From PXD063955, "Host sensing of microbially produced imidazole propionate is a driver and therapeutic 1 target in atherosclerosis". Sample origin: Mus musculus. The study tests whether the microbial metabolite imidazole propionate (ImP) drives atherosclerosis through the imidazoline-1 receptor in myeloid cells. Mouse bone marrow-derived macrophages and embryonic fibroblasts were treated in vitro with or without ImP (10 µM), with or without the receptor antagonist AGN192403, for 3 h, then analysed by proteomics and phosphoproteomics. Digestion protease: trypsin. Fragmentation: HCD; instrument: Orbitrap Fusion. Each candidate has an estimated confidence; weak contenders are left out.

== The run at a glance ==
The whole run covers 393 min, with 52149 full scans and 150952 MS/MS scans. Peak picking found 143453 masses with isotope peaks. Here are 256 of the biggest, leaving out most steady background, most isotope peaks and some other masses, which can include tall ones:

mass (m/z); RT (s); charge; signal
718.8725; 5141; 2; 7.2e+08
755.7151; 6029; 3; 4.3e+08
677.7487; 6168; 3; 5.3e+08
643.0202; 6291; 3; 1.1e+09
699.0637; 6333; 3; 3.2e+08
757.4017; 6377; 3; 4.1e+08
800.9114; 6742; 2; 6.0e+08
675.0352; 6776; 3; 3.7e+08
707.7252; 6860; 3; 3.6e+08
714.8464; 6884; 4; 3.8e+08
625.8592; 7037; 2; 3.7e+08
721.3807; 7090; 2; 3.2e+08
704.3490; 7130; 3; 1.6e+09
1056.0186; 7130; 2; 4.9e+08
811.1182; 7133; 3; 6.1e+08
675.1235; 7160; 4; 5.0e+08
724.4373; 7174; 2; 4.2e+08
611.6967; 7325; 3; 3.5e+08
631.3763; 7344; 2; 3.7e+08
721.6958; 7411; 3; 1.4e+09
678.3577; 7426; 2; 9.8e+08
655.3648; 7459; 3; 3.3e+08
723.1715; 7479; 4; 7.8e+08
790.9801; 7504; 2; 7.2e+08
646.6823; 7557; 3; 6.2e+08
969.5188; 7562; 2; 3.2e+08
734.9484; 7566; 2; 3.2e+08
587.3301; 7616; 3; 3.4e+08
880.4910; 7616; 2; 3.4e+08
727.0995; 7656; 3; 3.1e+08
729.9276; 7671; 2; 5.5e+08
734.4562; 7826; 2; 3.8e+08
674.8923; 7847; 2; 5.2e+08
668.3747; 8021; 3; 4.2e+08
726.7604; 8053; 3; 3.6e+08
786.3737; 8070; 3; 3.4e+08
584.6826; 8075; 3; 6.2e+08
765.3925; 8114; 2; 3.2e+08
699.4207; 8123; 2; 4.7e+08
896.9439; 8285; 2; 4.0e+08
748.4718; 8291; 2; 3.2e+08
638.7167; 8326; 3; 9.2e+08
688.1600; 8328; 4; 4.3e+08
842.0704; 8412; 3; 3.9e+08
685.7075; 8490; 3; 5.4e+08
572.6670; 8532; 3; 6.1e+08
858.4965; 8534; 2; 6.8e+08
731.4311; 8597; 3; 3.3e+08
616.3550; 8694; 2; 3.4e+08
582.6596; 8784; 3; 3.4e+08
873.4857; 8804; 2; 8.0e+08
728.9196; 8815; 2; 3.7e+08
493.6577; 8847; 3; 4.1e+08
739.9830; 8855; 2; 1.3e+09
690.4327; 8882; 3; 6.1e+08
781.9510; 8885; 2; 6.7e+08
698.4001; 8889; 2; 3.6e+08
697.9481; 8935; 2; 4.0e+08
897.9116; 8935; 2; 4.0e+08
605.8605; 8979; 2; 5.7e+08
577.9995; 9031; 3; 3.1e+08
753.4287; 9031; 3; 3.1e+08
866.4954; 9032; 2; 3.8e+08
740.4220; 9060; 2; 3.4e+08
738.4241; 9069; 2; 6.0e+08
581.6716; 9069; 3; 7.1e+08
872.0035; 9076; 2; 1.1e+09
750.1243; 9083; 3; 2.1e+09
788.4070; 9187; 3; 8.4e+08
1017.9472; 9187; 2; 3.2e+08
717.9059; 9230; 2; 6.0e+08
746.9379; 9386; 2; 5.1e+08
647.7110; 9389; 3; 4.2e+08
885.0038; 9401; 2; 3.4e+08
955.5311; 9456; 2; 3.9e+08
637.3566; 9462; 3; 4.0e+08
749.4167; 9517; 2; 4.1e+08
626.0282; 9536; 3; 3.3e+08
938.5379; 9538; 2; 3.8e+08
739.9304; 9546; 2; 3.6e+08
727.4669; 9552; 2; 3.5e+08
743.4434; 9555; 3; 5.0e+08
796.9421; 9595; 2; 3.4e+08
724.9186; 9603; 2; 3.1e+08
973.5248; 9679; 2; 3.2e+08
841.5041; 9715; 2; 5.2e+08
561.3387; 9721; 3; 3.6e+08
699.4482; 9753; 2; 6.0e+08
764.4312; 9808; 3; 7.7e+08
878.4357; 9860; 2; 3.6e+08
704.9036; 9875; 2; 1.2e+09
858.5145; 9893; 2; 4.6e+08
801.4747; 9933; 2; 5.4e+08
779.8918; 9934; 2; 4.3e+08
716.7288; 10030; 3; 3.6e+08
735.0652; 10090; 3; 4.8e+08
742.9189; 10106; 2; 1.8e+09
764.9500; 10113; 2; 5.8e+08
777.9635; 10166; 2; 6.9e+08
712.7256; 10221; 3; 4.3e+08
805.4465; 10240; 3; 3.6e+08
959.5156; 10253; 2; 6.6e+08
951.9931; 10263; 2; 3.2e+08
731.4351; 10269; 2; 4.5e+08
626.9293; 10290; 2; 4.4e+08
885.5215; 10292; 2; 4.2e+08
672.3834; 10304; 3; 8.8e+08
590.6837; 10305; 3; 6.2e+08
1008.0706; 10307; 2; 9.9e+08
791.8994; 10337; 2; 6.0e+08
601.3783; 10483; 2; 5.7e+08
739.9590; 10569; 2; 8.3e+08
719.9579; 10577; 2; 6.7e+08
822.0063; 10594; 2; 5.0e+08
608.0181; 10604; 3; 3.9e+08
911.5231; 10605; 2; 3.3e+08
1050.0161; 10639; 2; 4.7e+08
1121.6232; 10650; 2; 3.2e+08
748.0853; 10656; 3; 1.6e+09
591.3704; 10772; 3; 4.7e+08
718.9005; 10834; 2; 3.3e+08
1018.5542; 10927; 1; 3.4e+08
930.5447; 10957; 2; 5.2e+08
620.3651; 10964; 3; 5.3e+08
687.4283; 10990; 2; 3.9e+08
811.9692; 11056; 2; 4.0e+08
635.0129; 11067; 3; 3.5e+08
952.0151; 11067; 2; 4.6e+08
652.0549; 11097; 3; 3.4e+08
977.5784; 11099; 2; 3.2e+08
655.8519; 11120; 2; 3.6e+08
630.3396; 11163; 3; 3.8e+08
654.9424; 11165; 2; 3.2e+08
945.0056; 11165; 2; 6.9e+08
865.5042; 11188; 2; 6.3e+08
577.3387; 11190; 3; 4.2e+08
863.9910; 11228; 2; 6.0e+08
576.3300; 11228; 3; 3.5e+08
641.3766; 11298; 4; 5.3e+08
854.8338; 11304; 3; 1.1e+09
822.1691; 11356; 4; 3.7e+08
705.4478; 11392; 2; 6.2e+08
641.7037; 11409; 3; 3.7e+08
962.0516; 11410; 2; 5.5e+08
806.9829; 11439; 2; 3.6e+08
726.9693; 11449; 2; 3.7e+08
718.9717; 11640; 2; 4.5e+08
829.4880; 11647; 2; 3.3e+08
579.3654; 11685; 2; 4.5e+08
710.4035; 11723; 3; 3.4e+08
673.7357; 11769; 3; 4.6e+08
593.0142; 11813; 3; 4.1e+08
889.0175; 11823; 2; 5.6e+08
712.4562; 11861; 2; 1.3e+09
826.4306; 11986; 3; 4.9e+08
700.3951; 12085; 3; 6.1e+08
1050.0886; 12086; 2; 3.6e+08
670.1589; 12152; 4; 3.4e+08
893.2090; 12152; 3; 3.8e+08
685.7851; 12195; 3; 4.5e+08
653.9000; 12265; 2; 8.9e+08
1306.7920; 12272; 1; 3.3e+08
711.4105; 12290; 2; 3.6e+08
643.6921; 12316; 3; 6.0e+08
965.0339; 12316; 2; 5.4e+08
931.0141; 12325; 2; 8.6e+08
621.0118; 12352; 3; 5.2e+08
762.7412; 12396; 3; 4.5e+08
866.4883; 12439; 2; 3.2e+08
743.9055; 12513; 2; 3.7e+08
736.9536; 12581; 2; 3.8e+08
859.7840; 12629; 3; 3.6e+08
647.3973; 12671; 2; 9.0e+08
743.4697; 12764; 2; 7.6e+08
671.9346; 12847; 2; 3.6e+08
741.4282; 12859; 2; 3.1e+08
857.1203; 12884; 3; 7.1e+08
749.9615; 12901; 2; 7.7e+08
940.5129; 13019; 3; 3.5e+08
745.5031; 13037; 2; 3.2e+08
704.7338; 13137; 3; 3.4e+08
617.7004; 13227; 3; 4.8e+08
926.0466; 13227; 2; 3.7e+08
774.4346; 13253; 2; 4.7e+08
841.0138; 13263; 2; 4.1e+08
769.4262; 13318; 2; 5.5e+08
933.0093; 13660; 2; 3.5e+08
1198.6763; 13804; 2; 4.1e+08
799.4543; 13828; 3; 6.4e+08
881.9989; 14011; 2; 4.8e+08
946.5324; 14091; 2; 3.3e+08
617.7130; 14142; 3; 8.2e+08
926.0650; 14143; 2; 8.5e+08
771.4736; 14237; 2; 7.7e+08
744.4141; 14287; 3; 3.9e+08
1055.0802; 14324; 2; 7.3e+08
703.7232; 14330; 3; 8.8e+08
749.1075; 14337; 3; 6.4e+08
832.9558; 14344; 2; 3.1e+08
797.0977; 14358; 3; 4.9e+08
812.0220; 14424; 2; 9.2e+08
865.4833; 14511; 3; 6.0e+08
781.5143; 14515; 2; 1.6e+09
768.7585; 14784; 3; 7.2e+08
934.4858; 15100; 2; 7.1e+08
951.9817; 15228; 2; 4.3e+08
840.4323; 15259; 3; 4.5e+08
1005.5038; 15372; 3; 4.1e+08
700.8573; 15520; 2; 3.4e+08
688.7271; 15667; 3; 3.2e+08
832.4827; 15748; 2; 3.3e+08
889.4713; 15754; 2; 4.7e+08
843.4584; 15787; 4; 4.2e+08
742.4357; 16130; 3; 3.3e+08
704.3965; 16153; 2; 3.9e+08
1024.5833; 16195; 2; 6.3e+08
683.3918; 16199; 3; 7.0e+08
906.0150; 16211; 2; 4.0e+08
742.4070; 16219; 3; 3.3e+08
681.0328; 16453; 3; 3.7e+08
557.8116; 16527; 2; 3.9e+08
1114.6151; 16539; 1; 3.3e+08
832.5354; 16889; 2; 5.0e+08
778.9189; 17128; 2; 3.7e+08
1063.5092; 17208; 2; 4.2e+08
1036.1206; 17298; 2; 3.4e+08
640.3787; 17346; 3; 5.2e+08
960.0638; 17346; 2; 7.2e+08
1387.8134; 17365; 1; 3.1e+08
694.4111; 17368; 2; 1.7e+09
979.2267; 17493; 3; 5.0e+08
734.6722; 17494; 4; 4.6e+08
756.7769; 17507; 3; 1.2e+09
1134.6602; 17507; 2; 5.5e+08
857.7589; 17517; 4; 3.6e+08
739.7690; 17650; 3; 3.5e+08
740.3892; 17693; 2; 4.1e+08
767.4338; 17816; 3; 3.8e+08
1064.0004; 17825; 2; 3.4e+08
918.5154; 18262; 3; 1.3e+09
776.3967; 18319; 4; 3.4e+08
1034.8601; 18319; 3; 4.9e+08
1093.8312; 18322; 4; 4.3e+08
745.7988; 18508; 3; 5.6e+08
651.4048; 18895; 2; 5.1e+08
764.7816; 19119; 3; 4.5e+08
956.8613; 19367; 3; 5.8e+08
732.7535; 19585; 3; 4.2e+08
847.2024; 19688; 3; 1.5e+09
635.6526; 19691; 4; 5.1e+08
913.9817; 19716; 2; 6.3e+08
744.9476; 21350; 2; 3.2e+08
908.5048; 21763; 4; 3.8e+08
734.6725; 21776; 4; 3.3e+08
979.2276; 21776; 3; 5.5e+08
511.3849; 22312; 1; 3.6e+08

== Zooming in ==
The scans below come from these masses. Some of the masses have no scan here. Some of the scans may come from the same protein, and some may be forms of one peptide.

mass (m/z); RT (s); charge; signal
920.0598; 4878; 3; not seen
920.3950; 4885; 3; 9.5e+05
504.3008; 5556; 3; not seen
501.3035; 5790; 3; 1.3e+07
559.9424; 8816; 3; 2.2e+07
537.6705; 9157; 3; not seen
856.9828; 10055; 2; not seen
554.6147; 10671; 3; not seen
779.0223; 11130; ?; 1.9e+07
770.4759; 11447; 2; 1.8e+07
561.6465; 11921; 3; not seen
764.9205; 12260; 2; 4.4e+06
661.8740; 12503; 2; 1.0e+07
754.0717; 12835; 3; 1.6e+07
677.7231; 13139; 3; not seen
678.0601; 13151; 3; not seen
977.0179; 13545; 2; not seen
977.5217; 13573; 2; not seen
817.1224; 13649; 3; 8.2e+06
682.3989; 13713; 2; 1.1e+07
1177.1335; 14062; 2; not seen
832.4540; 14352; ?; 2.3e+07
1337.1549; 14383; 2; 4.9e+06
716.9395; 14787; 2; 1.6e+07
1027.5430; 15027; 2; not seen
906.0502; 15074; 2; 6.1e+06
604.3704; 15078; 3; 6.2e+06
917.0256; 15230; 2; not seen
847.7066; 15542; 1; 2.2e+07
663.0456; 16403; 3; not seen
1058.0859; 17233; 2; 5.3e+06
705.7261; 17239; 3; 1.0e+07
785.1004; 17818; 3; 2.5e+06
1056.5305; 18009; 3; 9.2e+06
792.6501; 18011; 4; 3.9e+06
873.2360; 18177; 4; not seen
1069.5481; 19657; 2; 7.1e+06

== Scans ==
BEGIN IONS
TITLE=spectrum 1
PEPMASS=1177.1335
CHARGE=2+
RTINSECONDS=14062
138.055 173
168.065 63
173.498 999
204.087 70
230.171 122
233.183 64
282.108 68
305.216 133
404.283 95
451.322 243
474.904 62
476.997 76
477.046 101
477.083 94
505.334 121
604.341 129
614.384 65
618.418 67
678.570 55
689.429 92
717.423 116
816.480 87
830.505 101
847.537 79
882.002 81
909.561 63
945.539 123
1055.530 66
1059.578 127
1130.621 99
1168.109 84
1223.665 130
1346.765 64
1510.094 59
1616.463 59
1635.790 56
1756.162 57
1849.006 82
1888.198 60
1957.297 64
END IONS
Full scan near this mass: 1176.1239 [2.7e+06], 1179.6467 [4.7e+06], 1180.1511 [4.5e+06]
Fragment ions: y1 +K[+304.2071] 451.322, y2 +Y 614.384, y4 +TT 816.480, y7 +PFY 1223.665, b3 +[+304.2071]-GQN 604.341, b4 +I 717.423, b5 +L 830.505, b6 +D 945.539, b8 +GG 1059.578, b9 +A 1130.621, a4 689.429, whole tag 305.216
ID: [+304.2071]-GQNILDGGAPFYTTYK[+304.2071]
Estimated probability: 0.90
Other possibilities: none close
Protein: Alpha-methylacyl-CoA racemase (Amacr, O09174)

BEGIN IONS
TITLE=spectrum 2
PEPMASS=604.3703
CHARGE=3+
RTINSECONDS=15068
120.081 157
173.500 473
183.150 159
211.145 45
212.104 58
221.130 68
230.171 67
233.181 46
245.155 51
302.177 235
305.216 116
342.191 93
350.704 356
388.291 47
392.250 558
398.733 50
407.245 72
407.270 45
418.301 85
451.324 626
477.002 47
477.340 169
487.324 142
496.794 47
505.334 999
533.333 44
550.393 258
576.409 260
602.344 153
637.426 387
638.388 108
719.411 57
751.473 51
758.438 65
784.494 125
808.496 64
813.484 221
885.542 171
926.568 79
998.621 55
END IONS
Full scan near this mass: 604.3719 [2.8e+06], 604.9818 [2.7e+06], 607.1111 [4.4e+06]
Fragment ions: y1 +K[+304.2071] 451.324, y2 +V 550.393, y3 +S 637.426, y4 +F 784.494, y5 +T 885.542, y6 +L 998.621, b1 +[+304.2071]-S 392.250, b5 813.484, b6 +L 926.568, immonium F 120.081, whole tag 305.216
ID: [+304.2071]-SPNPLLTFSVK[+304.2071]
Estimated probability: 0.99
Other possibilities: none close
Protein: Pleckstrin homology-like domain family B member 2 (Phldb2, Q8K1N2)

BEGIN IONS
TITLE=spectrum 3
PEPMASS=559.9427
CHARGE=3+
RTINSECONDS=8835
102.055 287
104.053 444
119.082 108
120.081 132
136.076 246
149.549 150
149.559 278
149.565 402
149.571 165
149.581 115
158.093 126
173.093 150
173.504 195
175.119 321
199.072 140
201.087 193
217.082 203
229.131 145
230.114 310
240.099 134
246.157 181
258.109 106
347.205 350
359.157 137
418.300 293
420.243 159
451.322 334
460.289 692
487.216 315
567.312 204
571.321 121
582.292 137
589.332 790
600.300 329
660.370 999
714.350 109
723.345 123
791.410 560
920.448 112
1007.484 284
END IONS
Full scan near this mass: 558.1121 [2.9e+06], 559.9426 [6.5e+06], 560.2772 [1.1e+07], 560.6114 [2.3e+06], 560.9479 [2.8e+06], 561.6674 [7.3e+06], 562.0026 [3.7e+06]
Fragment ions: y1 +R 175.119, y2 +A 246.157, y3 +T 347.205, y7 723.345, b1 +[+304.2071]-D 420.243, b2 +F 567.312, b3 +M[+15.9949] 714.350, y1-NH3 158.093, y2-NH3 229.131, immonium M 104.053, immonium F 120.081
ID: [+304.2071]-DFM[+15.9949]IQGGDFTAR
Estimated probability: 0.90
Other possibilities: none close
Protein: Peptidyl-prolyl cis-trans isomerase C (Ppic, P30412)

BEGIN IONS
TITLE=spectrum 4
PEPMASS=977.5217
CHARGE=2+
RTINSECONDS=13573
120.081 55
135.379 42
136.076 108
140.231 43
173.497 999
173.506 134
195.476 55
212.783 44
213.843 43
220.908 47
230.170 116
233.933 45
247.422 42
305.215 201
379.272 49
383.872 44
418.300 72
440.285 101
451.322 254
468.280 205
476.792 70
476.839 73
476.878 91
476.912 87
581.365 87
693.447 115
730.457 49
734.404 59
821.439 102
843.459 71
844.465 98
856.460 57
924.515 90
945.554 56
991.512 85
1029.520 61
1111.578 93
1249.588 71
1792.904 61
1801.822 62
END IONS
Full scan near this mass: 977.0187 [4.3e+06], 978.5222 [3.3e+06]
Fragment ions: y1 +K[+304.2071] 451.322, y3 +LE 693.447, y5 +C[+57.0215]A 924.515, b1 +[+304.2071]-Y 468.280, b2 +I 581.365, b4 +FD 843.459, b6 +AD 1029.520, a1 440.285, immonium F 120.081, immonium Y 136.076, whole tag 305.215, b4 13C 844.465
ID: [+304.2071]-YIFDADC[+57.0215]ALEK[+304.2071] with an M+1 precursor
Estimated probability: 0.99
Other possibilities: none close
Protein: DNA polymerase alpha catalytic subunit (Pola1, P33609)

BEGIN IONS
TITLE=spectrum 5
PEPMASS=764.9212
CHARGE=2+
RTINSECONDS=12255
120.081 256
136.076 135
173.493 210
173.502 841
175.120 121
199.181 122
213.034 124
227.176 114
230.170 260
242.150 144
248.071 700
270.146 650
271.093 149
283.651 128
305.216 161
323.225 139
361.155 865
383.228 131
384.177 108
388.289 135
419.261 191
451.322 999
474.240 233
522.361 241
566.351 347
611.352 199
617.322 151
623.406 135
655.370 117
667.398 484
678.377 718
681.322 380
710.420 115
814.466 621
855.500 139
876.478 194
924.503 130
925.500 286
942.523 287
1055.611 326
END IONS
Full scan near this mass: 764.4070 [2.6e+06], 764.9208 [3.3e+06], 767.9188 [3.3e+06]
Fragment ions: y1 +K[+304.2071] 451.322, y2 +D 566.351, y3 +T 667.398, y4 +F 814.466, y5 +Q 942.523, y6 +L 1055.611, b2 +SC[+57.0215] 248.071, b3 +L 361.155, b4 +L 474.240, y5-NH3 925.500, internal LL-CO 199.181, internal LL 227.176, internal LQ 242.150, immonium F 120.081, whole tag 305.216
ID: SC[+57.0215]LLLQFTDK[+304.2071]
Estimated probability: 0.99
Other possibilities: none close
Protein: Ras-related protein Rab-2A (Rab2a, P53994) (or a close relative)

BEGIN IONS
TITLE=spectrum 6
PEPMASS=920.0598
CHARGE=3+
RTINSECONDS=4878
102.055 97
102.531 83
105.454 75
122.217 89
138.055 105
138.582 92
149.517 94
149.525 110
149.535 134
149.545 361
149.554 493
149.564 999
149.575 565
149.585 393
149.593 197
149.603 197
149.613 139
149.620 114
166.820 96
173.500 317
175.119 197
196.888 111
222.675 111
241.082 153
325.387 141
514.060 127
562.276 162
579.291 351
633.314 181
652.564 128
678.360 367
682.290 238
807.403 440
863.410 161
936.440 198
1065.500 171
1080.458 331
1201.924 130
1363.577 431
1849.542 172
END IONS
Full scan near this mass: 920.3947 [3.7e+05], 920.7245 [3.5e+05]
Fragment ions: y1 +R 175.119, y5 562.276, y6 +A 633.314, y8 +TE 863.410, y10 +GC[+57.0215] 1080.458, y13 +PAD 1363.577, y13(2+) 682.290, b3 +[+304.2071]-GGC[+57.0215] 579.291, b4 +V 678.360, b5 +E 807.403, b6 +E 936.440, b7 +E 1065.500, immonium E 102.055
ID: [+304.2071]-GGC[+57.0215]VEEEDAGSPADGC[+57.0215]TEAGGC[+57.0215]LR
Estimated probability: 0.90
Other possibilities: none close
Protein: Insulin-like growth factor-binding protein 6 (Igfbp6, P47880)

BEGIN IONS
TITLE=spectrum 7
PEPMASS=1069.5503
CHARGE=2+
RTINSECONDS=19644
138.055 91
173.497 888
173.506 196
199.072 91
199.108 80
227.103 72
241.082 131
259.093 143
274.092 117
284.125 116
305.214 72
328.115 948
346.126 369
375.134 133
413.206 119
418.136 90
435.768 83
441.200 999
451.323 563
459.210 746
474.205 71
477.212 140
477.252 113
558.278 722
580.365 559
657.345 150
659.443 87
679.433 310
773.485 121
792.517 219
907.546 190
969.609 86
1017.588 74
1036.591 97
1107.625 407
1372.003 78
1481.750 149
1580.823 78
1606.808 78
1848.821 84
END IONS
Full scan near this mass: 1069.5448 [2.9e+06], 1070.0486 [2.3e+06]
Fragment ions: y1 +K[+304.2071] 451.323, y2 +E 580.365, y3 +V 679.433, y4 +L 792.517, y5 +D 907.546, y6 +E 1036.591, y7 +A 1107.625, y10 +C[+57.0215]DV 1481.750, y11 +V 1580.823, b2 +[+42.0106]-SE 259.093, b3 +S 346.126, b4 +L 459.210, b5 +V 558.278, b6 +V 657.345, b2-H2O 241.082, b3-H2O 328.115, b4-H2O 441.200, internal VC[+57.0215]D 375.134, internal VVC[+57.0215]D 474.205, whole tag 305.214
ID: [+42.0106]-SESLVVC[+57.0215]DVAEDLVEK[+304.2071]
Estimated probability: 0.99
Other possibilities: none close
Protein: Glia maturation factor beta (Gmfb, Q9CQI3)

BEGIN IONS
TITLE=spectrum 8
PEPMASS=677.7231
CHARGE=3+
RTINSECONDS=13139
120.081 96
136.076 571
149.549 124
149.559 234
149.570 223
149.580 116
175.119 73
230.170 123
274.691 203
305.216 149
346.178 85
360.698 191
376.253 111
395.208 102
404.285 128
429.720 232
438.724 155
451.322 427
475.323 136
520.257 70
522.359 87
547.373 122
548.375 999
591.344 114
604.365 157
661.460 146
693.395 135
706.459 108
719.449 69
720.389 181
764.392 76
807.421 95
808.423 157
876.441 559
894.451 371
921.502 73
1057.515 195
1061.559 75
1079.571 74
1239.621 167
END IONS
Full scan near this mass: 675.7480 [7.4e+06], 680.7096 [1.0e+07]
Fragment ions: y1 +K[+304.2071] 451.322, y2 +P 548.375, y2(2+) 274.691, y3 +L 661.460, b1 +[+304.2071]-A 376.253, b3 +TN 591.344, b4 +E 720.389, b5 +S 807.421, b6 +S 894.451, b7 +Y 1057.515, y8-NH3(2+) 604.365, b6-H2O 876.441, b9-H2O 1239.621, immonium Y 136.076, whole tag 305.216
ID: [+304.2071]-ATNESSYLSILPK[+304.2071]
Estimated probability: 0.99
Other possibilities: none close
Protein: Pleckstrin homology-like domain family B member 2 (Phldb2, Q8K1N2)

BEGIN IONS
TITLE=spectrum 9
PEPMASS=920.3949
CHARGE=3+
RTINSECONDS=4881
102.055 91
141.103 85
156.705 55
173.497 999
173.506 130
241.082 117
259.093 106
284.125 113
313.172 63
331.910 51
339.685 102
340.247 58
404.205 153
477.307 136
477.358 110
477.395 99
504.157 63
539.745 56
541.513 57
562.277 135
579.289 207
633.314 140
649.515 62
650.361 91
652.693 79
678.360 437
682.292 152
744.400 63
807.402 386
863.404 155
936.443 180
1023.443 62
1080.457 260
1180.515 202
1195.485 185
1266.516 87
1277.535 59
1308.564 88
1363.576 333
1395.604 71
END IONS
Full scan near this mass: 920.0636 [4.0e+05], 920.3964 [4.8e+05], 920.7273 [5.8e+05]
Fragment ions: y5 562.277, y6 +A 633.314, y8 +TE 863.404, y9 +C[+57.0215] 1023.443, y10 +G 1080.457, y11 +D 1195.485, y12 +A 1266.516, y13 +P 1363.576, y13(2+) 682.292, b3 +[+304.2071]-GGC[+57.0215] 579.289, b4 +V 678.360, b5 +E 807.402, b6 +E 936.443, b8 +ED 1180.515, b10 +AG 1308.564, b11 +S 1395.604, a4 650.361, internal EE-H2O 241.082, internal EE 259.093, internal PAD 284.125, immonium E 102.055
ID: [+304.2071]-GGC[+57.0215]VEEEDAGSPADGC[+57.0215]TEAGGC[+57.0215]LR with an M+1 precursor
Estimated probability: 0.99
Other possibilities: none close
Protein: Insulin-like growth factor-binding protein 6 (Igfbp6, P47880)

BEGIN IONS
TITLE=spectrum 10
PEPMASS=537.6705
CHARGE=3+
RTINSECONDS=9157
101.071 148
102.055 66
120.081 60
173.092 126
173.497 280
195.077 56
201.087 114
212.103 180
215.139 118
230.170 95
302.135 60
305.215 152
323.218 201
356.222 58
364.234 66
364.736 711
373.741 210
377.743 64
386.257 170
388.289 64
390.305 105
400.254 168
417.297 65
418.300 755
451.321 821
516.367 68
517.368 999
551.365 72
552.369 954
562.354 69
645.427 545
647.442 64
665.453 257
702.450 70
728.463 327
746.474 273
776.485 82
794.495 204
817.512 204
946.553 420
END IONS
Fragment ions: y1 +K[+304.2071] 451.321, y2 +T 552.369, y3 +L 665.453, y4 +E 794.495, b1 +[+304.2071]-L 418.300, b2 +V 517.368, b3 +Q 645.427, b4 +T 746.474, b5 +A 817.512, b6 +E 946.553, y3-H2O 647.442, y4-H2O 776.485, b4-H2O 728.463, a1 390.305, internal TA 173.092, internal AE 201.087, internal LT 215.139, internal TAE 302.135, immonium Q 101.071, immonium E 102.055, whole tag 305.215
ID: [+304.2071]-LVQTAELTK[+304.2071]
Estimated probability: 0.99
Other possibilities: none close
Protein: Glia maturation factor beta (Gmfb, Q9CQI3) (or a close relative)

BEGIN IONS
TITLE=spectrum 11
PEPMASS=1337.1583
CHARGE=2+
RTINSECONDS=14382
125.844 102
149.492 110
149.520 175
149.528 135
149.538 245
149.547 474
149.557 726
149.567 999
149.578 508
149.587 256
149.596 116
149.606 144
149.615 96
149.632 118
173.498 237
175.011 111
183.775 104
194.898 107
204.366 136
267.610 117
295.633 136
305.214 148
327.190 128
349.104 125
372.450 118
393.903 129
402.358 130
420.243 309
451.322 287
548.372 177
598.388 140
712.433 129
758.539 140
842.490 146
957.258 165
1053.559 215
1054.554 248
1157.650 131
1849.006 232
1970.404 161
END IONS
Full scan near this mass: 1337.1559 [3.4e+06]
Fragment ions: y1 +K[+304.2071] 451.322, y2 +F 598.388, y3 +N 712.433, y6 +PDE 1053.559, b1 +[+304.2071]-D 420.243, whole tag 305.214, y6 13C 1054.554
ID: [+304.2071]-DGTGGMSIYGETFPDENFK[+304.2071]
Estimated probability: 0.90
Other possibilities: none close
Protein: Peptidyl-prolyl cis-trans isomerase C (Ppic, P30412)

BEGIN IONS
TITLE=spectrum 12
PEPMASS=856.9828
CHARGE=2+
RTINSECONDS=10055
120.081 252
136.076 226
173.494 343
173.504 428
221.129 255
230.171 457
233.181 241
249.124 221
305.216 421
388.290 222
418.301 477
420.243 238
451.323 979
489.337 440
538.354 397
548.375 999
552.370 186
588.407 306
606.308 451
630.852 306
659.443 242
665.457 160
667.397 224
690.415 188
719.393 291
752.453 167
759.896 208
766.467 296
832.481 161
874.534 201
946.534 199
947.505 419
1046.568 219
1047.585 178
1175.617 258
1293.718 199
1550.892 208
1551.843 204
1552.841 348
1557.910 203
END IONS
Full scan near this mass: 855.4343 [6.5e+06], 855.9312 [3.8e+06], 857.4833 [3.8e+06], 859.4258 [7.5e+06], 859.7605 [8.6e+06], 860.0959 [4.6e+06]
Fragment ions: y1 +K[+304.2071] 451.323, y2 +S 538.354, y3 +E 667.397, y4 +V 766.467, y9 1293.718, b1 +[+304.2071]-D 420.243, b3 +AD 606.308, b4 +L 719.393, b5 +L 832.481, b6 +D 947.505, b7 +V 1046.568, b8 +E 1175.617, whole tag 305.216
ID: [+304.2071]-DADLLDVESK[+304.2071]
Estimated probability: 0.99
Other possibilities: none close
Protein: Pleckstrin homology-like domain family B member 2 (Phldb2, Q8K1N2)
Looks chimeric with: [+304.2071]-VQASLAANTFTITGHAETK[+304.2071] (3+), giving y2 552.370, b4 690.415, y4 752.453, b6 874.534, y6 946.534, y7 1047.585

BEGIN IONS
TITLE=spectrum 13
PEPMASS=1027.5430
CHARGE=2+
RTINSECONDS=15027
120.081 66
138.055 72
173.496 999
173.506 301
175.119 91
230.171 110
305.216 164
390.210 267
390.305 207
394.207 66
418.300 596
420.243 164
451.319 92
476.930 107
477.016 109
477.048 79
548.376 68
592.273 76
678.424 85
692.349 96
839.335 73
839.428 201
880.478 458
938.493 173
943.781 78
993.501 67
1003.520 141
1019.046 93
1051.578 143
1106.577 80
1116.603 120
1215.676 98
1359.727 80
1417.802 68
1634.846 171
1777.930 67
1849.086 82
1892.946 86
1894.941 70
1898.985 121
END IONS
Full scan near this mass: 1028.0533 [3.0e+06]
Fragment ions: y1 +R 175.119, y3 +QS 390.210, y5 +SD 592.273, y9 1003.520, y10 +I 1116.603, y11 +V 1215.676, y15 1634.846, b1 +[+304.2071]-D 420.243, b4 +TGN 692.349, b5 +F 839.428, b6 +V 938.493, b7 +I 1051.578, immonium F 120.081, whole tag 305.216
ID: [+304.2071]-DTGNFVIGQILSDQSR
Estimated probability: 0.99
Other possibilities: none close
Protein: DNA polymerase alpha catalytic subunit (Pola1, P33609)

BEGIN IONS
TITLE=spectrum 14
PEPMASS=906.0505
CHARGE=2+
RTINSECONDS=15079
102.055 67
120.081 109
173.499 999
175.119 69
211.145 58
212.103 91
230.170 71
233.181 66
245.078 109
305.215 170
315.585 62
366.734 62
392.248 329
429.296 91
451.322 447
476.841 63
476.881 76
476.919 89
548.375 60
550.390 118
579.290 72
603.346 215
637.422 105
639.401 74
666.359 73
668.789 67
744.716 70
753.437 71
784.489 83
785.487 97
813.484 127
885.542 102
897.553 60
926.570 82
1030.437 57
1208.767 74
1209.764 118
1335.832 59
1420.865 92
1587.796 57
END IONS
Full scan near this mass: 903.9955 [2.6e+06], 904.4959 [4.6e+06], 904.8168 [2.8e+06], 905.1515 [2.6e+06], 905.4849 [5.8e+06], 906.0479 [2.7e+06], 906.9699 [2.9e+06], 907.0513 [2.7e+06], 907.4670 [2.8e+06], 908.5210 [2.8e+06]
Same neutral mass as scan 2, at another charge and at about the same time. Recurring here: that scan's b1, b5, b6, y1, y2, y3, y4 and y5.
Fragment ions: y1 +K[+304.2071] 451.322, y2 +V 550.390, y3 +S 637.422, y4 +F 784.489, y5 +T 885.542, y8 +PLL 1208.767, b1 +[+304.2071]-S 392.248, b3 +PN 603.346, b5 +PL 813.484, b6 +L 926.570, a5 785.487, immonium F 120.081, whole tag 305.215
ID: [+304.2071]-SPNPLLTFSVK[+304.2071]
Estimated probability: 0.99
Other possibilities: none close
Protein: Pleckstrin homology-like domain family B member 2 (Phldb2, Q8K1N2)

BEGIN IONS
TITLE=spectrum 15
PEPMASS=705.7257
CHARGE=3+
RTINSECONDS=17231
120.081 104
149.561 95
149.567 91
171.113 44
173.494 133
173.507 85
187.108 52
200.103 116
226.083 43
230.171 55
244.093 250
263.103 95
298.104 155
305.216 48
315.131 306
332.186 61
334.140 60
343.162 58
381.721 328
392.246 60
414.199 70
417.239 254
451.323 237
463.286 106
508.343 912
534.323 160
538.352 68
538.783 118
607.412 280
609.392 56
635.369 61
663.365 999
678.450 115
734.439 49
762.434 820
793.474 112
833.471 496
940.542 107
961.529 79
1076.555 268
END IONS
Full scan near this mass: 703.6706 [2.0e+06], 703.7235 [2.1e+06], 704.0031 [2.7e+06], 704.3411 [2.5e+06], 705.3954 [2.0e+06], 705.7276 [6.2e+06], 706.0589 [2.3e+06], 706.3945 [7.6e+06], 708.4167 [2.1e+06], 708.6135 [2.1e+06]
Fragment ions: y1 +K[+304.2071] 451.323, y2 +G 508.343, y3 +V 607.412, y4 +A 678.450, y5 +D 793.474, y6 +F 940.542, b1 +[+304.2071]-S 392.246, b2 +A 463.286, b3 +A 534.323, b4 +E 663.365, b5 +V 762.434, b6 +A 833.471, b7 +Q 961.529, b8 +D 1076.555, a4 635.369, a5 734.439, internal VA 171.113, internal AQ 200.103, internal QD 244.093, internal FD 263.103, internal AQD 315.131, internal FDA 334.140, internal QDV 343.162, internal VAQD 414.199, immonium F 120.081, whole tag 305.216
ID: [+304.2071]-SAAEVAQDVFDAVGK[+304.2071]
Estimated probability: 0.99
Other possibilities: none close
Protein: Dehydrogenase/reductase SDR family member 7B (Dhrs7b, Q99J47)

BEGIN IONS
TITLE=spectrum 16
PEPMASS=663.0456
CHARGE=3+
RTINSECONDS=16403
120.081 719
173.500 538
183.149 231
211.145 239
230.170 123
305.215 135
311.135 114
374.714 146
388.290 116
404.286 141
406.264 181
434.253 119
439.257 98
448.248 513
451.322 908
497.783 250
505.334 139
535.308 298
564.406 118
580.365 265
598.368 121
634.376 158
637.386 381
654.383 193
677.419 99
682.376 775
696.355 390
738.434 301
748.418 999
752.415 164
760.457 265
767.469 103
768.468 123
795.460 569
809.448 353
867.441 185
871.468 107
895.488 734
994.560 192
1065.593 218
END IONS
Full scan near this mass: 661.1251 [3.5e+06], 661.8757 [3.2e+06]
Fragment ions: y1 +K[+304.2071] 451.322, y2 +E 580.365, y3 +G 637.386, y4 +T 738.434, b1 +[+304.2071]-T 406.264, b2 +V 505.334, b3 +E 634.376, b4 +N 748.418, b5 +F 895.488, b6 +V 994.560, b7 +A 1065.593, immonium F 120.081, whole tag 305.215
ID: [+304.2071]-TVENFVALATGEK[+304.2071]
Estimated probability: 0.90
Other possibilities: none close
Protein: Peptidyl-prolyl cis-trans isomerase C (Ppic, P30412)

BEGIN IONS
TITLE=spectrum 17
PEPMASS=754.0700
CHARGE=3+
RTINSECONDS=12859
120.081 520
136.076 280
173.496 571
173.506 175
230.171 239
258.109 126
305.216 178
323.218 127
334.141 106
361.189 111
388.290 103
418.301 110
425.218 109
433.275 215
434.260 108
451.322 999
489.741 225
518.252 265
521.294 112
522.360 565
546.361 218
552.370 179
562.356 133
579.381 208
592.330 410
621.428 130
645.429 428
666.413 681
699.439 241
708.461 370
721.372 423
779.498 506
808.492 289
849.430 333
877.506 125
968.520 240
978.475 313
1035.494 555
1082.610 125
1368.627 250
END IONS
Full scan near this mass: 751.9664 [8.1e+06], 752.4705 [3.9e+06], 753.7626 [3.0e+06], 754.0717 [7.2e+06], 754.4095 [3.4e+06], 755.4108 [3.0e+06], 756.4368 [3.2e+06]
Fragment ions: y1 +K[+304.2071] 451.322, y2 +Q 579.381, y3 +S 666.413, y4 +L 779.498, b1 +[+304.2071]-E 434.260, b2 +S 521.294, b3 +A 592.330, b4 +E 721.372, b5 +Q 849.430, b6 +E 978.475, b7 +G 1035.494, b10 +FAD 1368.627, y2-NH3 562.356, internal EQ 258.109, internal EGF 334.141, immonium F 120.081, whole tag 305.216
ID: [+304.2071]-ESAEQEGFADILSQK[+304.2071]
Estimated probability: 0.99
Other possibilities: none close
Protein: Endoplasmic reticulum mannosyl-oligosaccharide 1,2-alpha-mannosidase (Man1b1, A2AJ15)
Looks chimeric with: [+304.2071]-QIVYC[+57.0215]IGGENLSVAK[+304.2071] (3+), giving y2 522.360, b2 546.361, y3 621.428, b3 645.429, y4 708.461, b4 808.492, b5 968.520

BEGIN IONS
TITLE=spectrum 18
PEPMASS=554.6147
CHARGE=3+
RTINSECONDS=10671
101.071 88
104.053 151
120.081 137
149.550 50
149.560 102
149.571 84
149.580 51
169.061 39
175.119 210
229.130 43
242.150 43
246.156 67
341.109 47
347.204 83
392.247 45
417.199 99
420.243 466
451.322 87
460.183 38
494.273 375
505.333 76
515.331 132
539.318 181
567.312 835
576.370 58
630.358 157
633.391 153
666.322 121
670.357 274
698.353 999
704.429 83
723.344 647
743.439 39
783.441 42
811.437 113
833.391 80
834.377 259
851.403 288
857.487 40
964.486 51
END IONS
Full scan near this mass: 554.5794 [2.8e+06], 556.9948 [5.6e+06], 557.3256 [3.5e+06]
Relative to scan 3, this peptide measures about 15.98 Da lighter. Recurring here: that scan's b1, b2, y1, y2, y3 and y7. Moved by the same mass: that scan's b3 to 698.353.
Fragment ions: y1 +R 175.119, y2 +A 246.156, y3 +T 347.204, y4 +F 494.273, y6 +GD 666.322, y7 +G 723.344, y8 +Q 851.403, y9 +I 964.486, b1 +[+304.2071]-D 420.243, b2 +F 567.312, b3 +M 698.353, b4 +I 811.437, y2-NH3 229.130, y8-H2O 833.391, y8-NH3 834.377, y8-H2O(2+) 417.199, a1 392.247, a2 539.318, a3 670.357, a4 783.441, internal IQ 242.150, immonium Q 101.071, immonium M 104.053, immonium F 120.081
ID: [+304.2071]-DFMIQGGDFTAR
Estimated probability: 0.99
Other possibilities: none close
Protein: Peptidyl-prolyl cis-trans isomerase C (Ppic, P30412)

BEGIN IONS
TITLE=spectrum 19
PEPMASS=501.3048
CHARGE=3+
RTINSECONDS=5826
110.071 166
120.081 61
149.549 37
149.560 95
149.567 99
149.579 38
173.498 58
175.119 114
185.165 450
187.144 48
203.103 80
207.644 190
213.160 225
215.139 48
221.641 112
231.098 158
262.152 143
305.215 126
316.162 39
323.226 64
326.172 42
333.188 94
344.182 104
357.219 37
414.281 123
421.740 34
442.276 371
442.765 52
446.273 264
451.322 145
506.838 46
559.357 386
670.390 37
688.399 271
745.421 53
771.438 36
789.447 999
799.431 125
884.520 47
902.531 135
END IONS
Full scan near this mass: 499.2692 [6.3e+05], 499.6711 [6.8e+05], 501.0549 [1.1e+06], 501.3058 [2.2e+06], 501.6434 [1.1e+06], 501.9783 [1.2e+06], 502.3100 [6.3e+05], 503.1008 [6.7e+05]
Fragment ions: none
ID: no reliable match

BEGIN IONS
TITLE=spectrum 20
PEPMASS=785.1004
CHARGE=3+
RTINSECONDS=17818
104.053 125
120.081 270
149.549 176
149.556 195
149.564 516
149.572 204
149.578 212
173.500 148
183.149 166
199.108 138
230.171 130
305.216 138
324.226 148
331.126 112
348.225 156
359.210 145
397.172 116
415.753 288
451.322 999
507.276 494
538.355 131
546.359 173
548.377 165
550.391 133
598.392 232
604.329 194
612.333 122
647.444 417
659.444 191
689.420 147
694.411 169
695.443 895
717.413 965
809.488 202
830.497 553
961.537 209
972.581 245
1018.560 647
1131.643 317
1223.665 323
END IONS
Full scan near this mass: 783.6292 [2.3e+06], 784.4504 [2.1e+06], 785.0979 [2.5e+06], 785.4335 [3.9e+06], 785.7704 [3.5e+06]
Same neutral mass as scan 1, at another charge, but 63 min later. The peaks in common include scan 1's b3, b4, b5, y1 and y7.
Fragment ions: y1 +K[+304.2071] 451.322, y7 1223.665, y7(2+) 612.333, b3 +[+304.2071]-GQN 604.329, b4 +I 717.413, b5 +L 830.497, y5-H2O 961.537, a4 689.420, immonium F 120.081
ID: [+304.2071]-GQNILDGGAPFYTTYK[+304.2071]
Estimated probability: 0.90
Other possibilities: none close
Protein: Alpha-methylacyl-CoA racemase (Amacr, O09174)

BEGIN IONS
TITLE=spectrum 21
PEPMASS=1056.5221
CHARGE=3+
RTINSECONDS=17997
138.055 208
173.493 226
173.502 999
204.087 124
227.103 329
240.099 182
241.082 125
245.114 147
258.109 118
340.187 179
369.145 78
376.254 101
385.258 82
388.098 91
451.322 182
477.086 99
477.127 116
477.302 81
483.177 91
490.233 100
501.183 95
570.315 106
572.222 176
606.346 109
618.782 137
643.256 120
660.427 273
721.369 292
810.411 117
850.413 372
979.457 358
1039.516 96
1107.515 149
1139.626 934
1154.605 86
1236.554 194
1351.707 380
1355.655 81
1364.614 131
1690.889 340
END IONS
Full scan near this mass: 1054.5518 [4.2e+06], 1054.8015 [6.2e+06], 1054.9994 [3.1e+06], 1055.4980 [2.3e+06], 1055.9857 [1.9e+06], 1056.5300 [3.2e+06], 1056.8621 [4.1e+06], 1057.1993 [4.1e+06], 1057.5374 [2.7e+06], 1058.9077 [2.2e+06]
Fragment ions: y3 +LPR 385.258, y10 1139.626, y10(2+) 570.315, y12 +PD 1351.707, y15 +PEL 1690.889, b1 +[+304.2071]-A 376.254, b2 +T 477.302, b3 +E 606.346, b4 +D 721.369, b5 +E 850.413, b6 +E 979.457, b7 +Q 1107.515, b8 +E 1236.554, b9 +Q 1364.614, internal PE 227.103, internal EQ-H2O 240.099, internal EQ 258.109, internal IPE 340.187
ID: [+304.2071]-ATEDEEQEQIPELPDPNLEMGILPR
Estimated probability: 0.90
Other possibilities: none close
Protein: DNA polymerase alpha catalytic subunit (Pola1, P33609)

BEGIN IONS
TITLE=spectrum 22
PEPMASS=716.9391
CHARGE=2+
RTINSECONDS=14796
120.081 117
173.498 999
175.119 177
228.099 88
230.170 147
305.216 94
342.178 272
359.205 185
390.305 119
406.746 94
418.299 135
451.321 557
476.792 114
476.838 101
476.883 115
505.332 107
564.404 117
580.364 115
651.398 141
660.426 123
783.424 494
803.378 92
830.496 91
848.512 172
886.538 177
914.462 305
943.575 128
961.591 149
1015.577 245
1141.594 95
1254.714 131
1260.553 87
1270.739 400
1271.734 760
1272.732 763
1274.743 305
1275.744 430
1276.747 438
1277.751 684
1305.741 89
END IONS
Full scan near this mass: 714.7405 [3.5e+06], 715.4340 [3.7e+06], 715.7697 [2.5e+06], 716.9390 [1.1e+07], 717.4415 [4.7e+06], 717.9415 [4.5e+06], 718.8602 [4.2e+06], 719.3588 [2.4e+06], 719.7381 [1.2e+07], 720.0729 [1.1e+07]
Fragment ions: y1 +R 175.119, y3 +PS 359.205, y8 886.538, y9 +E 1015.577, b1 +[+304.2071]-I 418.299, b3 +EI 660.426, b5 +TS 848.512, b6 +L 961.591, y3-NH3 342.178, b5-H2O 830.496, b6-H2O 943.575, a1 390.305, whole tag 305.216
ID: [+304.2071]-IEITSLLPSR
Estimated probability: 0.99
Other possibilities: none close
Protein: Nucleoporin Nup43 (Nup43, P59235)

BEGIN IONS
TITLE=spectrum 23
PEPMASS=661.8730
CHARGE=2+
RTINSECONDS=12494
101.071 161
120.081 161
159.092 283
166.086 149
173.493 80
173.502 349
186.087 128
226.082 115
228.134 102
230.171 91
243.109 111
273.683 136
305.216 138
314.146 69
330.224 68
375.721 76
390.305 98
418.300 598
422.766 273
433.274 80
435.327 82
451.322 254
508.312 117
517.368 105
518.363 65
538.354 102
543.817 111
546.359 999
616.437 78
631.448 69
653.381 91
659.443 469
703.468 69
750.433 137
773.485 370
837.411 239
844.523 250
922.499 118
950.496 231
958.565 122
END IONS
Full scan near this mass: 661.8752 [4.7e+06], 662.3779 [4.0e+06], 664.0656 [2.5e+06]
Fragment ions: y1 +F 166.086, b1 +[+304.2071]-L 418.300, b2 +Q 546.359, b3 +L 659.443, b4 +N 773.485, b5 +A 844.523, b6 +N 958.565, a1 390.305, a2 518.363, a3 631.448, internal NA 186.087, internal LN 228.134, internal NQ 243.109, internal ANQ 314.146, immonium Q 101.071, immonium F 120.081, whole tag 305.216
ID: [+304.2071]-LQLNANQAF
Estimated probability: 0.99
Other possibilities: none close
Protein: Microtubule-associated protein 1 light chain 3 beta (Map1lc3b, Q9CQV6)

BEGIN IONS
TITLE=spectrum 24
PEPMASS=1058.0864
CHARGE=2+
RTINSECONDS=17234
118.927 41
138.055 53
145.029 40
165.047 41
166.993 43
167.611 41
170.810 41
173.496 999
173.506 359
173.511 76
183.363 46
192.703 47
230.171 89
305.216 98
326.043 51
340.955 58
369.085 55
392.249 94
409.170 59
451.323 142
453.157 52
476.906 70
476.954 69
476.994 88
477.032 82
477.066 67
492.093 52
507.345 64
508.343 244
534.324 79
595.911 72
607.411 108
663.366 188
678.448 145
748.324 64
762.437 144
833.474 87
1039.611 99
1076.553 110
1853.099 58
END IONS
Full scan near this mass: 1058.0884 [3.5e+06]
Same neutral mass as scan 15, at another charge and at about the same time. The peaks in common include that scan's b4, b5, b6, b8, y1, y2, y3 and y4.
Fragment ions: y1 +K[+304.2071] 451.323, y2 +G 508.343, y3 +V 607.411, y4 +A 678.448, y7 +VFD 1039.611, b1 +[+304.2071]-S 392.249, b3 +AA 534.324, b4 +E 663.366, b5 +V 762.437, b6 +A 833.474, b8 +QD 1076.553, whole tag 305.216
ID: [+304.2071]-SAAEVAQDVFDAVGK[+304.2071]
Estimated probability: 0.99
Other possibilities: none close
Protein: Dehydrogenase/reductase SDR family member 7B (Dhrs7b, Q99J47)

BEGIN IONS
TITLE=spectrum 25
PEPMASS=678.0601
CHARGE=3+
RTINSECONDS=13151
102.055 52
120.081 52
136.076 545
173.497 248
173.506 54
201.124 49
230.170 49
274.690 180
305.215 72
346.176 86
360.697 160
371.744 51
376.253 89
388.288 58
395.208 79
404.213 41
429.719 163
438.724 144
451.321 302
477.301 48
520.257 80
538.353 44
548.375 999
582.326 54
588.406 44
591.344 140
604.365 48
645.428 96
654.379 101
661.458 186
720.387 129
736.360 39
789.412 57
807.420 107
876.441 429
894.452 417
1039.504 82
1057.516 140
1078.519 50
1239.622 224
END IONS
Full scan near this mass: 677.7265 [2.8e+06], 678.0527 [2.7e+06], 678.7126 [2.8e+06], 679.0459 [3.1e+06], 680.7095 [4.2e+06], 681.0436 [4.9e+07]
Fragment ions: y1 +K[+304.2071] 451.321, y2 +P 548.375, y2(2+) 274.690, y3 +L 661.458, b1 +[+304.2071]-A 376.253, b2 +T 477.301, b3 +N 591.344, b4 +E 720.387, b5 +S 807.420, b6 +S 894.452, b7 +Y 1057.516, y8-NH3(2+) 604.365, b5-H2O 789.412, b6-H2O 876.441, b7-H2O 1039.504, b9-H2O 1239.622, internal LS 201.124, immonium E 102.055, immonium Y 136.076, whole tag 305.215
ID: [+304.2071]-ATNESSYLSILPK[+304.2071] with an M+1 precursor
Estimated probability: 0.99
Other possibilities: none close
Protein: Pleckstrin homology-like domain family B member 2 (Phldb2, Q8K1N2)

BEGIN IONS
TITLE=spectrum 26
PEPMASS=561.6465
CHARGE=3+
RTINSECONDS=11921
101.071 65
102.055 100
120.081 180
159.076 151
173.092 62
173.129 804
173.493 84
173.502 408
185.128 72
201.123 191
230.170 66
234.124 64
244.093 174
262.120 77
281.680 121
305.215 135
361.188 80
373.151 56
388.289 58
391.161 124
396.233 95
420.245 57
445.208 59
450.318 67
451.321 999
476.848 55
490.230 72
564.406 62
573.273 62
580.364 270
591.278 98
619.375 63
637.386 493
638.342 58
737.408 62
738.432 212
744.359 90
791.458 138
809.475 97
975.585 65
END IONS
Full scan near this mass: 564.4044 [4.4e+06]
Relative to scan 16, this peptide measures about 304.20 Da lighter. Shared peaks include scan 16's y1, y2, y3 and y4. Moved by the same mass: scan 16's b5 to 591.278.
Fragment ions: y1 +K[+304.2071] 451.321, y2 +E 580.364, y3 +G 637.386, y4 +T 738.432, y5 +A 809.475, b2 +TV 201.123, b5 +ENF 591.278, y2-H2O(2+) 281.680, y3-H2O 619.375, y5-H2O(2+) 396.233, y7-H2O 975.585, b5-H2O 573.273, b7-NH3 744.359, a2 173.129, internal TG 159.076, internal AT 173.092, internal AL 185.128, internal NF-CO 234.124, internal EN 244.093, internal NF 262.120, internal NFV 361.188, internal ENF-H2O 373.151, internal ENF 391.161, internal VENF 490.230, immonium E 102.055, immonium F 120.081, whole tag 305.215
ID: TVENFVALATGEK[+304.2071]
Estimated probability: 0.99
Other possibilities: none close
Protein: Peptidyl-prolyl cis-trans isomerase C (Ppic, P30412)

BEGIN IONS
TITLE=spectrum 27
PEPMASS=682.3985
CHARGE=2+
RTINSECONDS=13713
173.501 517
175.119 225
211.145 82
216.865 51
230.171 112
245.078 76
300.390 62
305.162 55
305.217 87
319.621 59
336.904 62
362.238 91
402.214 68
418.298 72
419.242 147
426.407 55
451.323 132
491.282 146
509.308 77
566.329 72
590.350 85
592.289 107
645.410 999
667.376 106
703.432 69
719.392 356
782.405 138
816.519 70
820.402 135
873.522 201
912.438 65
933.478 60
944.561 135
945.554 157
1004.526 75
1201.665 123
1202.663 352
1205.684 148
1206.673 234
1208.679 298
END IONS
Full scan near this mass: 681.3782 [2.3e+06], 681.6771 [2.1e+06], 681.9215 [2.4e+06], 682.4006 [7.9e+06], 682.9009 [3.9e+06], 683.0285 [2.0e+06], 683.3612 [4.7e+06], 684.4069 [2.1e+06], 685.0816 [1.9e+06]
Fragment ions: y1 +R 175.119, y3 +PF 419.242, y7 873.522, b2 +[+304.2071]-AD 491.282, b3 +V 590.350, b4 +L 703.432, b5 +L 816.519, b6 +E 945.554, y2-NH3 305.162, y3-NH3 402.214, whole tag 305.217
ID: [+304.2071]-ADVLLEPFR
Estimated probability: 0.85
Other possibilities: none close
Protein: Alpha-methylacyl-CoA racemase (Amacr, O09174)

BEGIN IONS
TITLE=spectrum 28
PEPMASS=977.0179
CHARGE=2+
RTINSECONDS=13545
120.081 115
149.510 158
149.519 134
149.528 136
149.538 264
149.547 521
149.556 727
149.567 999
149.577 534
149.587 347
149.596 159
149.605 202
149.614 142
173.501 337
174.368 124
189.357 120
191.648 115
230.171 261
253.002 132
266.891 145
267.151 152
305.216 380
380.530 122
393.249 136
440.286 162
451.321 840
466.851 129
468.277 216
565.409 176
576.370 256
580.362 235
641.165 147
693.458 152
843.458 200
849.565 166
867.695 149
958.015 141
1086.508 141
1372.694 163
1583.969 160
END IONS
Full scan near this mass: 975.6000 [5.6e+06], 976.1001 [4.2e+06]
Fragment ions: y1 +K[+304.2071] 451.321, y2 +E 580.362, y3 +L 693.458, y9 1372.694, b1 +[+304.2071]-Y 468.277, b4 +IFD 843.458, a1 440.286, immonium F 120.081, whole tag 305.216
ID: [+304.2071]-YIFDADC[+57.0215]ALEK[+304.2071]
Estimated probability: 0.99
Other possibilities: none close
Protein: DNA polymerase alpha catalytic subunit (Pola1, P33609)

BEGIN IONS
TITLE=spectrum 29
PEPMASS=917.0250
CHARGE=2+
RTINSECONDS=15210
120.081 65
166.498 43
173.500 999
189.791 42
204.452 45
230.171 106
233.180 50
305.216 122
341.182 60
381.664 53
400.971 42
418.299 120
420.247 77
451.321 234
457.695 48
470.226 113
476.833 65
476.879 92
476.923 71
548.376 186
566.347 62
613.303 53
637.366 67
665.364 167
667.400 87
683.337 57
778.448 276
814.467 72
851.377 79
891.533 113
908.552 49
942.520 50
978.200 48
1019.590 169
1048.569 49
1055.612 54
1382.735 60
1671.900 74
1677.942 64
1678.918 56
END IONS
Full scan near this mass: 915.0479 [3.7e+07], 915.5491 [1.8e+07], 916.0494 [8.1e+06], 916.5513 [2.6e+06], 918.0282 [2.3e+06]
Against scan 5, the neutral mass is about 304.21 Da heavier. Shared peaks include scan 5's y1, y2, y3, y4, y5 and y6. Shifted by that mass: scan 5's b3 to 665.364, b4 to 778.448.
Fragment ions: y1 +K[+304.2071] 451.321, y2 +D 566.347, y3 +T 667.400, y4 +F 814.467, y5 +Q 942.520, y6 +L 1055.612, b3 +[+304.2071]-SC[+57.0215]L 665.364, b4 +L 778.448, b5 +L 891.533, b6 +Q 1019.590, b9 +FTD 1382.735, a3 637.366, immonium F 120.081, whole tag 305.216
ID: [+304.2071]-SC[+57.0215]LLLQFTDK[+304.2071]
Estimated probability: 0.99
Other possibilities: none close
Protein: Ras-related protein Rab-2A (Rab2a, P53994) (or a close relative)

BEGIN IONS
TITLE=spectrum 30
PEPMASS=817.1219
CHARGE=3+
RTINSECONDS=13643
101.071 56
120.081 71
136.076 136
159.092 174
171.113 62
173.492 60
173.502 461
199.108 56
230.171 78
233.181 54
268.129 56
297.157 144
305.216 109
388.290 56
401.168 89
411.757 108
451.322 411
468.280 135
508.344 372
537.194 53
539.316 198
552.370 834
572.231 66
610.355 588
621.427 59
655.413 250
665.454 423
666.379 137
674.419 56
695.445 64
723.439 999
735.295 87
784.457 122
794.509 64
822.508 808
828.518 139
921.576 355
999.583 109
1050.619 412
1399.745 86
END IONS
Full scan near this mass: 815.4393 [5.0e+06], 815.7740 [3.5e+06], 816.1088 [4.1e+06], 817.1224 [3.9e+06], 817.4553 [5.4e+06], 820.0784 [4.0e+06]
Fragment ions: y1 +K[+304.2071] 451.322, y2 +T 552.370, y3 +I 665.454, y4 +Y 828.518, y6 +GN 999.583, y10 1399.745, b1 +[+304.2071]-Y 468.280, b2 +A 539.316, b3 +A 610.355, b4 +L 723.439, b5 +V 822.508, b6 +V 921.576, b7 +E 1050.619, a4 695.445, a5 794.509, internal PT-CO 171.113, internal PT 199.108, internal PTSD 401.168, internal PTSDGN 572.231, immonium Y 136.076, whole tag 305.216
ID: [+304.2071]-YAALVVEPTSDGNYITK[+304.2071]
Estimated probability: 0.99
Other possibilities: none close
Protein: DNA polymerase alpha catalytic subunit (Pola1, P33609)

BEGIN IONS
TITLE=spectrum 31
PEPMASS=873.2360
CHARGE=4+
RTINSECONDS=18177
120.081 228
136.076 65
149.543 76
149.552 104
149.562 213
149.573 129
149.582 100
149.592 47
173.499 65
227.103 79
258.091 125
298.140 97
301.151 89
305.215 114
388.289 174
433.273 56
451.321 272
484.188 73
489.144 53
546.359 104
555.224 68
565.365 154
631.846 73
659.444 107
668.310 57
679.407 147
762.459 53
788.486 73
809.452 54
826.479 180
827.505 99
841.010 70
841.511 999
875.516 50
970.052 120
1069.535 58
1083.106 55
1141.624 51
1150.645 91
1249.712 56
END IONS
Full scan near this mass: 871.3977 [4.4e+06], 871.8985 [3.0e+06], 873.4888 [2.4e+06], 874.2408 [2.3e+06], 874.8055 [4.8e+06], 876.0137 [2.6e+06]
Fragment ions: y1 +K[+304.2071] 451.321, y2 +N 565.365, y3 +N 679.407, y4 +F 826.479, y7 +SEV 1141.624, b1 +[+304.2071]-Q 433.273, b2 +L 546.359, b3 +L 659.444, b4 +E 788.486, b5 +S 875.516, b7 +FQ 1150.645, b8 +V 1249.712, b9(2+) +K[+304.2071] 841.511, b11(2+) +PC[+57.0215] 970.052, b13(2+) +PE 1083.106, y4-NH3 809.452, internal PE 227.103, internal PC[+57.0215] 258.091, internal PEA 298.140, internal PC[+57.0215]PE 484.188, internal PC[+57.0215]PEA 555.224, internal PC[+57.0215]PEAI 668.310, immonium F 120.081, whole tag 305.215
ID: [+304.2071]-QLLESFQVK[+304.2071]PC[+57.0215]PEAISEVFNNK[+304.2071]
Estimated probability: 0.99
Other possibilities: none close
Protein: CD9 antigen (Cd9, P40240)

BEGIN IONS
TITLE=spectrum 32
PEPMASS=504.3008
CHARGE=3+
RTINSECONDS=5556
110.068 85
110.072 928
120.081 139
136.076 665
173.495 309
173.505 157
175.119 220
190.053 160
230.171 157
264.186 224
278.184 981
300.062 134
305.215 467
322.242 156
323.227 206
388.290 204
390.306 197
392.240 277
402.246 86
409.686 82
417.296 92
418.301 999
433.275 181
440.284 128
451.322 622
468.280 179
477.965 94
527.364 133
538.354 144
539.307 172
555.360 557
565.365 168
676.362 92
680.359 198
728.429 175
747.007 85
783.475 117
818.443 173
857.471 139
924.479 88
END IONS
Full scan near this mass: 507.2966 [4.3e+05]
Fragment ions: y1 +K[+304.2071] 451.322, y2 +N 565.365, y3 +Y 728.429, y4 +E 857.471, b1 +[+304.2071]-L 418.301, b2 +H 555.360, b2(2+) 278.184, b4 +VE 783.475, b4(2+) 392.240, a1 390.306, a2 527.364, immonium H 110.072, immonium Y 136.076, whole tag 305.215
ID: [+304.2071]-LHVEYNK[+304.2071]
Estimated probability: 0.99
Other possibilities: none close
Protein: PHD finger protein 14 (Phf14, Q9D4H9)

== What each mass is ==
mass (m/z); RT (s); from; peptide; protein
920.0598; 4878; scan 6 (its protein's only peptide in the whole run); [+304.2071]-GGC[+57.0215]VEEEDAGSPADGC[+57.0215]TEAGGC[+57.0215]LR; Igfbp6 (rests on one peptide)
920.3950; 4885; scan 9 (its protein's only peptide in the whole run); [+304.2071]-GGC[+57.0215]VEEEDAGSPADGC[+57.0215]TEAGGC[+57.0215]LR with an M+1 precursor; Igfbp6 (rests on one peptide)
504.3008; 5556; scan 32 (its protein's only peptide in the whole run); [+304.2071]-LHVEYNK[+304.2071]; Phf14 (rests on one peptide)
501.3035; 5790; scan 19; not assigned; -
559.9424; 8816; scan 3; [+304.2071]-DFM[+15.9949]IQGGDFTAR; Ppic
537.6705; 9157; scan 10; [+304.2071]-LVQTAELTK[+304.2071]; Gmfb (or a close relative)
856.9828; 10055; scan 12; [+304.2071]-DADLLDVESK[+304.2071]; Phldb2
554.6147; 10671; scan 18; [+304.2071]-DFMIQGGDFTAR; Ppic
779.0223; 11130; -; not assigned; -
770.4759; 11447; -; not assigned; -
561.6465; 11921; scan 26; TVENFVALATGEK[+304.2071]; Ppic
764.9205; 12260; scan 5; SC[+57.0215]LLLQFTDK[+304.2071]; Rab2a (or a close relative)
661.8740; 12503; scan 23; [+304.2071]-LQLNANQAF; Map1lc3b
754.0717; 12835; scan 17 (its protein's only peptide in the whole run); [+304.2071]-ESAEQEGFADILSQK[+304.2071]; Man1b1 (rests on one peptide)
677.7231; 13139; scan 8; [+304.2071]-ATNESSYLSILPK[+304.2071]; Phldb2
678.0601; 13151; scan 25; [+304.2071]-ATNESSYLSILPK[+304.2071] with an M+1 precursor; Phldb2
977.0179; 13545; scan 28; [+304.2071]-YIFDADC[+57.0215]ALEK[+304.2071]; Pola1
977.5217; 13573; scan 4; [+304.2071]-YIFDADC[+57.0215]ALEK[+304.2071] with an M+1 precursor; Pola1
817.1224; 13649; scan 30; [+304.2071]-YAALVVEPTSDGNYITK[+304.2071]; Pola1
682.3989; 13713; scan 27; [+304.2071]-ADVLLEPFR; Amacr
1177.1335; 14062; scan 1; [+304.2071]-GQNILDGGAPFYTTYK[+304.2071]; Amacr
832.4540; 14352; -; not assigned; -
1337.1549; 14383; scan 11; [+304.2071]-DGTGGMSIYGETFPDENFK[+304.2071]; Ppic
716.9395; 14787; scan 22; [+304.2071]-IEITSLLPSR; Nup43
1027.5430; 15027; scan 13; [+304.2071]-DTGNFVIGQILSDQSR; Pola1
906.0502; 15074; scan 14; [+304.2071]-SPNPLLTFSVK[+304.2071]; Phldb2
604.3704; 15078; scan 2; [+304.2071]-SPNPLLTFSVK[+304.2071]; Phldb2
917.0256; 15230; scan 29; [+304.2071]-SC[+57.0215]LLLQFTDK[+304.2071]; Rab2a (or a close relative)
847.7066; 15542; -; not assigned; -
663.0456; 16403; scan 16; [+304.2071]-TVENFVALATGEK[+304.2071]; Ppic
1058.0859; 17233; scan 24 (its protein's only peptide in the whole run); [+304.2071]-SAAEVAQDVFDAVGK[+304.2071]; Dhrs7b (rests on one peptide)
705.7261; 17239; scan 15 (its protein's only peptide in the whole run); [+304.2071]-SAAEVAQDVFDAVGK[+304.2071]; Dhrs7b (rests on one peptide)
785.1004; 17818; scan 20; [+304.2071]-GQNILDGGAPFYTTYK[+304.2071]; Amacr
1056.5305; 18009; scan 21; [+304.2071]-ATEDEEQEQIPELPDPNLEMGILPR; Pola1
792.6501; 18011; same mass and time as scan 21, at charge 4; [+304.2071]-ATEDEEQEQIPELPDPNLEMGILPR; Pola1
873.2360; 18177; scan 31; [+304.2071]-QLLESFQVK[+304.2071]PC[+57.0215]PEAISEVFNNK[+304.2071]; Cd9
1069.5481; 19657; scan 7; [+42.0106]-SESLVVC[+57.0215]DVAEDLVEK[+304.2071]; Gmfb

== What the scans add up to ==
- Scans 1, 20 and 27: 2 peptides of Alpha-methylacyl-CoA racemase (Amacr, O09174). These scans cover residues 72-80 and 208-223 of its 381 residues.
- Scans 2, 8, 12, 14 and 25: 3 peptides of Pleckstrin homology-like domain family B member 2 (Phldb2, Q8K1N2). These scans cover residues 557-569, 707-716 and 1204-1214 of its 1249 residues.
- Scans 3, 11, 16, 18 and 26: 3 peptides of Peptidyl-prolyl cis-trans isomerase C (Ppic, P30412). These scans cover residues 66-78 and 93-123 of its 212 residues.
- Scans 4, 13, 21, 28 and 30: 4 peptides of DNA polymerase alpha catalytic subunit (Pola1, P33609). These scans cover residues 893-917, 1059-1075, 1094-1109 and 1401-1411 of its 1465 residues.
- Scans 7 and 10: 2 peptides of Glia maturation factor beta (Gmfb, Q9CQI3). These scans cover residues 2-17 and 111-119 of its 142 residues. 1 of the peptides could also come from a close relative.